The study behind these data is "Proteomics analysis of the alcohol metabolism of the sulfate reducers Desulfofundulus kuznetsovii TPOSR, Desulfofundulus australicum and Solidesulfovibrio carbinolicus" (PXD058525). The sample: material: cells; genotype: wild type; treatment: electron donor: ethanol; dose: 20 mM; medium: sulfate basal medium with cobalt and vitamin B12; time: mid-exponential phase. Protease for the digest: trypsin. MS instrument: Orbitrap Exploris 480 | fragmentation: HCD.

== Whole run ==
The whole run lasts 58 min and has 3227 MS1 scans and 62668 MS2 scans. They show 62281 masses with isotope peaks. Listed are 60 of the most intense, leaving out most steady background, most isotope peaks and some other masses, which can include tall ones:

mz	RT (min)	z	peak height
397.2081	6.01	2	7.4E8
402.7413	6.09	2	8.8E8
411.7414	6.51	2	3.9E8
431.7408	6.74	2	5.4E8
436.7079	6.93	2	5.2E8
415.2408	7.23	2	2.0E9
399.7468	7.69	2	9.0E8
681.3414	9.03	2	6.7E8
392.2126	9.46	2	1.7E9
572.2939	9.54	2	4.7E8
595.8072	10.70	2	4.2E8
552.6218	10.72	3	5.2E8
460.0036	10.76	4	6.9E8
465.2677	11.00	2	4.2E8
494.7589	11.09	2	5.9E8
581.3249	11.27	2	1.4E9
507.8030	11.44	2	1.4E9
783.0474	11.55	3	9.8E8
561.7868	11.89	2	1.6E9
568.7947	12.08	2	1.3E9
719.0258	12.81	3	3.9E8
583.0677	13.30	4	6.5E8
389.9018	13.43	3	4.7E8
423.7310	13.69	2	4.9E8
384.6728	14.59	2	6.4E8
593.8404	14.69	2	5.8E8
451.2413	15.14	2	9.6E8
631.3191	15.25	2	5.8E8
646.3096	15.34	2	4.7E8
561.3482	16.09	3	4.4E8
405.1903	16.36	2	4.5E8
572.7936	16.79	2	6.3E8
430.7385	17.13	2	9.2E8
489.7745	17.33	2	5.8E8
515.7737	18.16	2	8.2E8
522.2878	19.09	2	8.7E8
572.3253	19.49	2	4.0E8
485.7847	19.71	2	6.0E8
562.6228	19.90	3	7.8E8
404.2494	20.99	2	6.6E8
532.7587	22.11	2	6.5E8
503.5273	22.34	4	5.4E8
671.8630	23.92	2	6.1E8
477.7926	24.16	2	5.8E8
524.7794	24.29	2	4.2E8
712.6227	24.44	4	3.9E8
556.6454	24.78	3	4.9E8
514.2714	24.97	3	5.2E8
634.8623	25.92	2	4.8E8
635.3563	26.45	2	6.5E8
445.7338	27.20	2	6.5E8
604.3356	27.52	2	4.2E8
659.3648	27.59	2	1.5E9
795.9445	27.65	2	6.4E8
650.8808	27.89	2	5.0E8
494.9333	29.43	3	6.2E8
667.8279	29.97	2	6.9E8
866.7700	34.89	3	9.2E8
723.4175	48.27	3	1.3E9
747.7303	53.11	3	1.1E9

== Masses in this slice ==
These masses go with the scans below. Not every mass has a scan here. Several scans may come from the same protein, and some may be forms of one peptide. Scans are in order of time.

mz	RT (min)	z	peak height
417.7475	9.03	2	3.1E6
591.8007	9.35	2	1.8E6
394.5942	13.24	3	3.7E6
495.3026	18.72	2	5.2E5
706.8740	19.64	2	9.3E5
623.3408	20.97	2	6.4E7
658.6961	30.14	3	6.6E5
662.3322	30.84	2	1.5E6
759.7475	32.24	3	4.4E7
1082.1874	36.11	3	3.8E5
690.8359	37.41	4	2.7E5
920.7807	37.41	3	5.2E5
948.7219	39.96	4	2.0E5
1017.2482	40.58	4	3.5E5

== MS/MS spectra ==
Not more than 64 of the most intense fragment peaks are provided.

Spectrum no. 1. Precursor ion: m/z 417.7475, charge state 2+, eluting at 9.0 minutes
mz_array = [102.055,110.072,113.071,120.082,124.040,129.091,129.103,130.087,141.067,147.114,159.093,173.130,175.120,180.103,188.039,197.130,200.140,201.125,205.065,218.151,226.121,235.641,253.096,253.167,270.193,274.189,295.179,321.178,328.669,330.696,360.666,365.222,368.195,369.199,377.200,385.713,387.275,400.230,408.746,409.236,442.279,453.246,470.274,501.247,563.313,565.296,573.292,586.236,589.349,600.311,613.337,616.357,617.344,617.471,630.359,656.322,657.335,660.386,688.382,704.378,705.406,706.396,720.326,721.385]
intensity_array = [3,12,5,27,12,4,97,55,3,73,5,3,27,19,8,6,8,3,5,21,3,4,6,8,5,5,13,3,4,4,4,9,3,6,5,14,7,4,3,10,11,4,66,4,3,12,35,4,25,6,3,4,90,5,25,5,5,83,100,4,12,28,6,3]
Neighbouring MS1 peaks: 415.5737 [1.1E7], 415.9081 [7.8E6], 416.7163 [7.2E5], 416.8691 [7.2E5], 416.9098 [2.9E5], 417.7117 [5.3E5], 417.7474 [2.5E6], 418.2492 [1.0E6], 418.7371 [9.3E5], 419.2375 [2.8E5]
Match: LRAEFAK
Confidence in the match: very strong, 98%
Peak labels: 688.382 [b6] | 129.103 [y1-18] | 617.344 [b5] | 660.386 [a6] | 147.114 [y1] | 470.274 [b4] | 130.087 [y1-17] | 120.082 [immonium F] | 589.349 [a5] | 218.151 [y2] | 565.296 [y5] | 442.279 [a4] | 409.236 [p-17^2+] | 365.222 [y3] | 253.167 [b2-17] | 200.140 [y2-18] | 270.193 [b2] | 704.378 [y6-17] | 453.246 [b4-17] | 235.641 [b4^2+] | 201.125 [y2-17] | 408.746 [p-18^2+] | 102.055 [immonium E]

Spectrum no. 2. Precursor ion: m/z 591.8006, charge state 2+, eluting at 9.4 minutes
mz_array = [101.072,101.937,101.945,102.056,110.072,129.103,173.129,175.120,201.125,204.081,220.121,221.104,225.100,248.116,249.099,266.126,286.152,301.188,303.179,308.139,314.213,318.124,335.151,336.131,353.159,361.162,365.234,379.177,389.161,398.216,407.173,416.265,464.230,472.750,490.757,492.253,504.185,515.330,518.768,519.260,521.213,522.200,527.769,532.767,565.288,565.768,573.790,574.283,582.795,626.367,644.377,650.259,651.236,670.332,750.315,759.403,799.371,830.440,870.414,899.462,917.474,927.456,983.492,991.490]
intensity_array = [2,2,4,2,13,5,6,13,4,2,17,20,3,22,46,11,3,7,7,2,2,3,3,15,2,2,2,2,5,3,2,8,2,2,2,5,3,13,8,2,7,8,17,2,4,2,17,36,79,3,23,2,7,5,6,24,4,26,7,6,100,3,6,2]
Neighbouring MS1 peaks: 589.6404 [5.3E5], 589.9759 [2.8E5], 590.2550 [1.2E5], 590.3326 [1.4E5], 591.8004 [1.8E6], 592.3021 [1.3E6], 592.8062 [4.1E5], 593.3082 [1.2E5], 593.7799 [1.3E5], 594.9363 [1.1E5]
Match: QHSADEVLQR
Confidence in the match: very strong, 99%
Peak labels: 917.474 [y8] | 582.795 [p-18^2+] | 249.099 [b2-17] | 830.440 [y7] | 759.403 [y6] | 644.377 [y5] | 248.116 [b2-18] | 527.769 [y9^2+] | 336.131 [b3-17] | 175.120 [y1] | 515.330 [y4] | 110.072 [immonium H] | 266.126 [b2] | 416.265 [y3] | 518.768 [y9-18^2+] | 522.200 [b5-17] | 651.236 [b6-17] | 303.179 [y2] | 521.213 [b5-18] | 899.462 [y8-18] | 750.315 [b7-17] | 626.367 [y5-18] | 286.152 [y2-17] | 225.100 [internal HS] | 335.151 [b3-18] | 101.072 [a1] | 407.173 [b4-17] | 353.159 [b3] | 102.056 [immonium E] | 650.259 [b6-18] | 519.260 [y9-17^2+]

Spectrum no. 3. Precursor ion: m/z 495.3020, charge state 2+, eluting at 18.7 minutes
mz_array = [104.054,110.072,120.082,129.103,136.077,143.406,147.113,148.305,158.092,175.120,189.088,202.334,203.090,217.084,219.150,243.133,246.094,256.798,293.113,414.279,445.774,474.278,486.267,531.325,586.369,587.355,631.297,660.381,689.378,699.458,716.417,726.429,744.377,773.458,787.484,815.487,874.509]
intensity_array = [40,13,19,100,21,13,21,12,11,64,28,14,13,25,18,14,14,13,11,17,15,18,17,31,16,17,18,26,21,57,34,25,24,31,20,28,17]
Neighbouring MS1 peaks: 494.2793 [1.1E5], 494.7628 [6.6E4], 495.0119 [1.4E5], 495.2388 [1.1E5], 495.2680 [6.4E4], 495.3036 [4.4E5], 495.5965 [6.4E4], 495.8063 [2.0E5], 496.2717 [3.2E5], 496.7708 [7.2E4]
Match: unidentified

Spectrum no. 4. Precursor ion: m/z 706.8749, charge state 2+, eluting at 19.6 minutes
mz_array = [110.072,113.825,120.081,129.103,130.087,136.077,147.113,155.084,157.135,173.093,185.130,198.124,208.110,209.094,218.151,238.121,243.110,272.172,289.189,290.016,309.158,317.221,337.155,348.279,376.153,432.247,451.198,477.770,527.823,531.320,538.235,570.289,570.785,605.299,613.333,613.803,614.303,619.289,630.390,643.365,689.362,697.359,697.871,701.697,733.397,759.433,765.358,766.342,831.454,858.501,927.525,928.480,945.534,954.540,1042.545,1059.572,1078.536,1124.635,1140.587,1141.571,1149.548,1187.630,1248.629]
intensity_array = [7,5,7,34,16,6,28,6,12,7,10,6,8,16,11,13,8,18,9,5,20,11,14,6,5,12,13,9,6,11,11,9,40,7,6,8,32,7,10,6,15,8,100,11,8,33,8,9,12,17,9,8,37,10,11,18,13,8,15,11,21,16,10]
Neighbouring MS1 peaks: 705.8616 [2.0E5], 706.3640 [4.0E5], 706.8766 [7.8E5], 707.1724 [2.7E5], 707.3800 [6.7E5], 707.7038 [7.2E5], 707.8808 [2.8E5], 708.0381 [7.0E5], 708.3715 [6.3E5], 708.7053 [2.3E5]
Match: QPGANSVEVVDAVK
Confidence in the match: very strong, 99%
Peak labels: 697.871 [p-18^2+] | 945.534 [y9] | 129.103 [y1-18] | 759.433 [y7] | 147.113 [y1] | 1149.548 [b12-18] | 1059.572 [y10] | 858.501 [y8] | 1187.630 [y12] | 209.094 [b2-17] | 130.087 [y1-17] | 337.155 [b4-17] | 451.198 [b5-17] | 1078.536 [b11-18] | 432.247 [y4] | 317.221 [y3] | 531.320 [y5] | 1042.545 [y10-17] | 538.235 [b6-17] | 630.390 [y6] | 1248.629 [b13-18] | 766.342 [b8-17] | 927.525 [y9-18] | 765.358 [b8-18] | 208.110 [b2-18] | 243.110 [internal GAN] | 155.084 [internal PG] | 198.124 [a2]

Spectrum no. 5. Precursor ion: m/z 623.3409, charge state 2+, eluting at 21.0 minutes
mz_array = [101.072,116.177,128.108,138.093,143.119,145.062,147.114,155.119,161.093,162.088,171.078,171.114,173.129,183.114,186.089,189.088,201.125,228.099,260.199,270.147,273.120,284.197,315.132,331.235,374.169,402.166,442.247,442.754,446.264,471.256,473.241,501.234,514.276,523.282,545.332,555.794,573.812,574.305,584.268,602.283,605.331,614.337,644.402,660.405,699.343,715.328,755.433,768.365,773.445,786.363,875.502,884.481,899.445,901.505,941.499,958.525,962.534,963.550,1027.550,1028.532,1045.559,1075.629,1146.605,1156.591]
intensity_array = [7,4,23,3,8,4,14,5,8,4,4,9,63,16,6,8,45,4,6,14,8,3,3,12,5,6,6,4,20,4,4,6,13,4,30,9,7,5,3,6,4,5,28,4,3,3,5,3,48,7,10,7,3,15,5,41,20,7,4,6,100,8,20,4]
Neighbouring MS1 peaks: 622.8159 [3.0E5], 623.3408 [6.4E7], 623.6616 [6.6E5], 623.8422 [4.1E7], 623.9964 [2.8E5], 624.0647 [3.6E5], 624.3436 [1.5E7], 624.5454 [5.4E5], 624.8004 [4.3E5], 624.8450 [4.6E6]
Match: VTSGQEVVDAIK
Confidence in the match: very strong, 99%
Peak labels: 1045.559 [y10] | 173.129 [a2] | 773.445 [y7] | 201.125 [b2] | 958.525 [y9] | 545.332 [y5] | 644.402 [y6] | 1146.605 [y11] | 446.264 [y4] | 183.114 [b2-18] | 901.505 [y8] | 147.114 [y1] | 270.147 [b3-18] | 514.276 [y10-18^2+] | 331.235 [y3] | 273.120 [internal SGQ] | 189.088 [internal TS] | 161.093 [internal TS-28] | 573.812 [y11^2+] | 884.481 [y8-17] | 101.072 [immonium Q] | 442.247 [y8-18^2+] | 186.089 [internal GQ] | 402.166 [internal SGQE] | 1028.532 [y10-17] | 602.283 [b6] | 260.199 [y2] | 614.337 [p-18^2+] | 941.499 [y9-17] | 374.169 [internal TSGQ] | 755.433 [y7-18] | 145.062 [internal SG] | 1027.550 [y10-18] | 523.282 [y10^2+] | 471.256 [y9-17^2+] | 171.078 [internal TS-18] | 473.241 [b5] | 315.132 [internal GQE] | 584.268 [b6-18]
Probably co-isolated: AVISTNGTLITR, charge 2, m/z 623.36; its peaks: 171.114 [b2] | 284.197 [b3] | 660.405 [y6] | 875.502 [y8] | 962.534 [y9]

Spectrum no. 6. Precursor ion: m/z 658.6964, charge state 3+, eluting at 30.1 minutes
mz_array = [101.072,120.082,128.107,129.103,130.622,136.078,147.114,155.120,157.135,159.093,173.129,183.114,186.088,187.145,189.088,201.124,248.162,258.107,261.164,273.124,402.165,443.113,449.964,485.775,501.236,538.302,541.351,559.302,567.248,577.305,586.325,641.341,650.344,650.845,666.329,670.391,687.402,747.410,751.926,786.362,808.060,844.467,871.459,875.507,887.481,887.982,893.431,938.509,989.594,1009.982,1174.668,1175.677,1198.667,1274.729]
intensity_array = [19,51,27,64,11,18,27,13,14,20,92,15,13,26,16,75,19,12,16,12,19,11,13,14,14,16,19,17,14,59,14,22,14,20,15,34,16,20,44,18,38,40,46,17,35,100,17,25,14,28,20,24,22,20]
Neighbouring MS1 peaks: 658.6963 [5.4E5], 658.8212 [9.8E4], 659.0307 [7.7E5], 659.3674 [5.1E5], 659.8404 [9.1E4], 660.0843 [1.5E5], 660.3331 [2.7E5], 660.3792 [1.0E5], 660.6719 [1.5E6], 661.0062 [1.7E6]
Against scan 5, this peptide measures about 728.40 Da heavier. The peaks in common include scan 5's b2 and y1. Moved by the same mass, divided by the ion's charge: scan 5's y4 to 1174.668 (y11 here), y10^2+ to 887.481 (y17^2+ here).
Match: VTSGQEVVDAIKAVPTMTK
Confidence in the match: strong, 90%
Peak labels: 173.129 [a2] | 201.124 [b2] | 129.103 [y1-18] | 577.305 [y5] | 887.481 [y17^2+] | 147.114 [y1] | 1175.677 [y11 M+1] | 641.341 [b13-17^2+] | 747.410 [y7] | 1174.668 [y11] | 101.072 [immonium Q] | 248.162 [y2] | 402.165 [internal SGQE] | 875.507 [y8] | 559.302 [y5-18] | 183.114 [b2-18] | 273.124 [internal SGQ]

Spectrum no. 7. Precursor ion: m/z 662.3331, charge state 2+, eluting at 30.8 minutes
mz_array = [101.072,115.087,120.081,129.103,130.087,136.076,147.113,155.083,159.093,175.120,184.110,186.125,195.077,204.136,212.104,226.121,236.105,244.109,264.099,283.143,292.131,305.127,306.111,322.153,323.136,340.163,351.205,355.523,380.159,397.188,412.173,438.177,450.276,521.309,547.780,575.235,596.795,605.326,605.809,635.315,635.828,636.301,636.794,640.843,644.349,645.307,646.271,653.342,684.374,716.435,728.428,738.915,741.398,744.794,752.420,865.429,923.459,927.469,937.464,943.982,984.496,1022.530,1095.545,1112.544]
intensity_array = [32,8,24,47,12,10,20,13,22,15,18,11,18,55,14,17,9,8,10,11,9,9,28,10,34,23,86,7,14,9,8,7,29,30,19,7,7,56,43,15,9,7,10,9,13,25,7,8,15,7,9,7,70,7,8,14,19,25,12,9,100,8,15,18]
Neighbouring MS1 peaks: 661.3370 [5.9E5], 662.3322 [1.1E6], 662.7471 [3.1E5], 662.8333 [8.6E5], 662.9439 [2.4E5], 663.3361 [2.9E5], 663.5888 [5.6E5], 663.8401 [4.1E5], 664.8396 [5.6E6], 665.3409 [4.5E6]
Match: NPQGWGYAVFGK
Confidence in the match: very strong, 99%
Peak labels: 984.496 [y9] | 351.205 [y3] | 741.398 [y7] | 204.136 [y2] | 129.103 [y1-18] | 323.136 [b3-17] | 101.072 [immonium Q] | 521.309 [y5] | 450.276 [y4] | 927.469 [y8] | 120.081 [immonium F] | 340.163 [b3] | 159.093 [immonium W] | 147.113 [y1] | 184.110 [a2] | 195.077 [b2-17] | 1112.544 [y10] | 226.121 [internal PQ] | 1095.545 [y10-17] | 684.374 [y6] | 212.104 [b2] | 380.159 [b4-17] | 130.087 [y1-17] | 186.125 [y2-18] | 283.143 [internal PQG] | 322.153 [b3-18] | 136.076 [immonium Y] | 397.188 [b4] | 292.131 [internal GYA] | 244.109 [internal GW] | 596.795 [y11-17^2+]

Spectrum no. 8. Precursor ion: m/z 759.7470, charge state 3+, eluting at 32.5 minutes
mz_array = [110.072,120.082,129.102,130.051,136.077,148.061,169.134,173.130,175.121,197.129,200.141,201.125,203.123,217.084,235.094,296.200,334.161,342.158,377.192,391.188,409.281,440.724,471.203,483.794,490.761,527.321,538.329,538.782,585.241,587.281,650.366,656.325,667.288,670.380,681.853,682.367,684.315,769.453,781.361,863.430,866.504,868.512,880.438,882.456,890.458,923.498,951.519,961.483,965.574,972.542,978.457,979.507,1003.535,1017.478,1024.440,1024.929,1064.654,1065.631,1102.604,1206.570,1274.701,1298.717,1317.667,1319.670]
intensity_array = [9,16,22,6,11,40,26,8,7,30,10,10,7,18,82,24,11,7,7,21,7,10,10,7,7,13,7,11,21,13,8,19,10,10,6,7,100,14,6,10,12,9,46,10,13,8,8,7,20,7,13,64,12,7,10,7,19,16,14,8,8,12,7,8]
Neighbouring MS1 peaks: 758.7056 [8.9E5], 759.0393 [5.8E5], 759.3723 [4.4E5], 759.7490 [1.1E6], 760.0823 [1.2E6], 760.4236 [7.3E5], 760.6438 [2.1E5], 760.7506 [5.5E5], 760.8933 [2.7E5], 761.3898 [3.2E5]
Match: GFHENVPVVPVVIEKAEVVSE
Confidence in the match: very strong, 99%
Peak labels: 684.315 [b6] | 235.094 [y2] | 979.507 [b9] | 880.438 [b8] | 148.061 [y1] | 197.129 [internal VP] | 169.134 [internal VP-28] | 296.200 [internal VPV] | 391.188 [b7^2+] | 585.241 [b5] | 217.084 [y2-18] | 120.082 [immonium F] | 1102.604 [y10] | 890.458 [y8] | 1298.717 [y12] | 1003.535 [y9] | 334.161 [y3] | 538.782 [b10^2+] | 471.203 [b4] | 667.288 [b6-17] | 440.724 [b8^2+] | 200.141 [internal KA] | 110.072 [immonium H] | 1274.701 [b12] | 342.158 [b3] | 972.542 [b18^2+] | 961.483 [b9-18] | 409.281 [internal PVVI] | 538.329 [internal PVVIE] | 781.361 [b7] | 130.051 [y1-18]

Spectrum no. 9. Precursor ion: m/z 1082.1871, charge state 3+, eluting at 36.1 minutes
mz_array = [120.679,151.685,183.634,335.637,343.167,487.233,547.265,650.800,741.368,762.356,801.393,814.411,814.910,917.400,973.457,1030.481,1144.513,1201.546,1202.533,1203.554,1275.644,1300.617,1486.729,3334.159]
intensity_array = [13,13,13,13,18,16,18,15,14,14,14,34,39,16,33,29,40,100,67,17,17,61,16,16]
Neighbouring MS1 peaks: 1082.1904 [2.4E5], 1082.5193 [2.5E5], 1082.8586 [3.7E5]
Match: LNDILKNDPDVENFMSVVGGGGPNNTSNNGR
Confidence in the match: strong, 90%
Peak labels: 1201.546 [y13] | 1300.617 [y14] | 1144.513 [y12] | 814.910 [b14^2+ M+1] | 814.411 [b14^2+] | 973.457 [y9] | 1030.481 [y10] | 547.265 [y5] | 343.167 [b3] | 487.233 [y9^2+] | 1486.729 [y16] | 762.356 [y7]

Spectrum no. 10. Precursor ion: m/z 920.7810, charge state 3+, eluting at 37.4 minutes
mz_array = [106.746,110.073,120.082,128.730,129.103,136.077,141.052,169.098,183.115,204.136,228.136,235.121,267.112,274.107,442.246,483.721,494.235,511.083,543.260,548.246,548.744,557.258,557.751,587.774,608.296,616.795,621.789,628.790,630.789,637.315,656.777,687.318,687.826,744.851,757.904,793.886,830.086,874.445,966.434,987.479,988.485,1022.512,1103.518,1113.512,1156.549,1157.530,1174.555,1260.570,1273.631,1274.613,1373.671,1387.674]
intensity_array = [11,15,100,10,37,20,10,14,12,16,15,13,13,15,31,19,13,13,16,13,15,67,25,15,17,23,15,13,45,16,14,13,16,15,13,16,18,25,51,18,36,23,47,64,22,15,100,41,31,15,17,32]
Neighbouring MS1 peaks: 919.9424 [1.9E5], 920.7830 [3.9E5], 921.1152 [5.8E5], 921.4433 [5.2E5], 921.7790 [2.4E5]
Match: TGDPHSATAQFFINVADNGFLDHTGK
Confidence in the match: very strong, 99%
Peak labels: 120.082 [immonium F] | 1174.555 [y11] | 557.258 [b11^2+] | 1113.512 [b11] | 966.434 [b10] | 1103.518 [y10] | 630.789 [b12^2+] | 1260.570 [b12] | 129.103 [y1-18] | 988.485 [y9] | 1387.674 [y13] | 1273.631 [y12] | 442.246 [y4] | 874.445 [y8] | 1156.549 [y11-18] | 483.721 [b10^2+] | 1373.671 [b13] | 793.886 [b15^2+] | 204.136 [y2] | 543.260 [y10-18^2+] | 637.315 [y12^2+] | 548.744 [b11-17^2+] | 274.107 [b3] | 587.774 [y11^2+] | 228.136 [internal IN] | 110.073 [immonium H] | 621.789 [b12-18^2+] | 1157.530 [y11-17] | 235.121 [internal PH] | 494.235 [internal PHSAT] | 548.246 [b11-18^2+] | 687.318 [b13^2+] | 628.790 [y12-17^2+]

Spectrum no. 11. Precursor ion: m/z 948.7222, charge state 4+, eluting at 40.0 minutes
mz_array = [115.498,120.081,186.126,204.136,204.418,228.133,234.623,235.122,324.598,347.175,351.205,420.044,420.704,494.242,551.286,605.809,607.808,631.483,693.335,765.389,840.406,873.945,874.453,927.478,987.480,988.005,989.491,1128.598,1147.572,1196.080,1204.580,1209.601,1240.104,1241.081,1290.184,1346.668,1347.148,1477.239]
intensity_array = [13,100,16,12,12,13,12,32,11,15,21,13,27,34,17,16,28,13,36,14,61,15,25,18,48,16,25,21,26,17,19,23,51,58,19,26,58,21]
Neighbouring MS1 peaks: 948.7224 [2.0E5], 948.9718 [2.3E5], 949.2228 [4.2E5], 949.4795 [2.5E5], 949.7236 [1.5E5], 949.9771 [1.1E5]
Against scan 7, this peptide measures about 2468.21 Da heavier. Shared peaks include scan 7's y2, y3 and y8.
Match: PHSATAQFFINVADNGFLDHTGKNPQGWGYAVFGK
Confidence in the match: strong, 90%
Peak labels: 120.081 [immonium F] | 840.406 [b8] | 1240.104 [y23^2+] | 987.480 [b9] | 693.335 [b7] | 494.242 [b5] | 235.122 [b2] | 607.808 [b11^2+] | 420.704 [b8^2+] | 1346.668 [y25^2+] | 874.453 [y16^2+ M+1] | 1209.601 [y11] | 351.205 [y3] | 1204.580 [y22^2+] | 927.478 [y8] | 1196.080 [y22-17^2+] | 988.005 [y18^2+] | 186.126 [y2-18] | 873.945 [y16^2+] | 347.175 [b7^2+] | 204.136 [y2]

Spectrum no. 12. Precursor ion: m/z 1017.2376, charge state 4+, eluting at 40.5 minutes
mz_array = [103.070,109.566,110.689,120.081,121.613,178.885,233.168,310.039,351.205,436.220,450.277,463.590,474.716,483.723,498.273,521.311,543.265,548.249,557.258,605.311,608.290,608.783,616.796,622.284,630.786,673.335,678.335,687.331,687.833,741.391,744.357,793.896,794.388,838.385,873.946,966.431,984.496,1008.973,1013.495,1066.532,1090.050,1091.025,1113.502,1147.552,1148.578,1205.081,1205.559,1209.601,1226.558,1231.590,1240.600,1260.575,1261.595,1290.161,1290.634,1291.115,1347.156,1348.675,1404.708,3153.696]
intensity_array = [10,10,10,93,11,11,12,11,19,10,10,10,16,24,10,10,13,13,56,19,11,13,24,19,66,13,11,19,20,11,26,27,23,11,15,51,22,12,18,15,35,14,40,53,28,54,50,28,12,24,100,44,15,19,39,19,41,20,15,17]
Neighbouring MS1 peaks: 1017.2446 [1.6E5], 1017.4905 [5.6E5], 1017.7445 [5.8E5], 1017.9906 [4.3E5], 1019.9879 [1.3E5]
Relative to scan 11, the neutral mass is about 274.06 Da heavier. The peaks in common include that scan's y3, y11 and y16^2+.
Match: TGDPHSATAQFFINVADN(+0.98)GFLDHTGKNPQGWGYAVFGK
Confidence in the match: strong, 90%
Peak labels: 1240.600 [y23^2+] | 120.081 [immonium F] | 630.786 [b12^2+] | 557.258 [b11^2+] | 1205.081 [y22^2+] | 1147.552 [y21^2+] | 966.431 [b10] | 1260.575 [b12] | 1347.156 [y25^2+] | 1113.502 [b11] | 1090.050 [y20^2+] | 1209.601 [y11] | 793.896 [b15^2+] | 744.357 [b14^2+] | 483.723 [b10^2+] | 1231.590 [y23-18^2+] | 984.496 [y9] | 687.833 [b13^2+ M+1] | 687.331 [b13^2+] | 351.205 [y3] | 605.311 [y11^2+] | 622.284 [b12-17^2+] | 474.716 [b10-18^2+] | 873.946 [y16^2+] | 548.249 [b11-18^2+] | 678.335 [b13-18^2+] | 838.385 [b9] | 741.391 [y7] | 521.311 [y5] | 450.277 [y4]

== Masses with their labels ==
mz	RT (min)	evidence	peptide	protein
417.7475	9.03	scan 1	LRAEFAK	Acriflavine resistance protein B (A0A4P6HJH1)
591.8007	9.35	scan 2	QHSADEVLQR	Acriflavine resistance protein B (A0A4P6HJH1)
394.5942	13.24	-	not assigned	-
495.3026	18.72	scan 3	not assigned	-
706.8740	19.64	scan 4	QPGANSVEVVDAVK	Acriflavine resistance protein B (A0A4P6HJH1)
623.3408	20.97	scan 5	VTSGQEVVDAIK	Peptidyl-prolyl cis-trans isomerase (A0A4P6I0N0)
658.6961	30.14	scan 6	VTSGQEVVDAIKAVPTMTK	Peptidyl-prolyl cis-trans isomerase (A0A4P6I0N0)
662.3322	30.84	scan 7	NPQGWGYAVFGK	Peptidyl-prolyl cis-trans isomerase (A0A4P6I0N0)
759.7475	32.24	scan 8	GFHENVPVVPVVIEKAEVVSE	Peptidyl-prolyl cis-trans isomerase (A0A4P6I0N0)
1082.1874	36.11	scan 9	LNDILKNDPDVENFMSVVGGGGPNNTSNNGR	Acriflavine resistance protein B (A0A4P6HJH1)
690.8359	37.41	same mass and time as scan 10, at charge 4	TGDPHSATAQFFINVADNGFLDHTGK	Peptidyl-prolyl cis-trans isomerase (A0A4P6I0N0)
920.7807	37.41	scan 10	TGDPHSATAQFFINVADNGFLDHTGK	Peptidyl-prolyl cis-trans isomerase (A0A4P6I0N0)
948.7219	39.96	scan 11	PHSATAQFFINVADNGFLDHTGKNPQGWGYAVFGK	Peptidyl-prolyl cis-trans isomerase (A0A4P6I0N0)
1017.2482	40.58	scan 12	TGDPHSATAQFFINVADN(+0.98)GFLDHTGKNPQGWGYAVFGK	Peptidyl-prolyl cis-trans isomerase (A0A4P6I0N0)

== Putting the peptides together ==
- Scans 1, 2, 4 and 9: 4 peptides of Acriflavine resistance protein B (C3Y92_04840, A0A4P6HJH1, Solidesulfovibrio carbinolicus). These scans cover residues 288-301, 583-613 and 625-641 of its 1037 residues.
- Scans 5, 6, 7, 8, 10, 11 and 12: 7 peptides of Peptidyl-prolyl cis-trans isomerase (C3Y92_08645, A0A4P6I0N0, Solidesulfovibrio carbinolicus). These scans cover residues 125-202 of its 202 residues.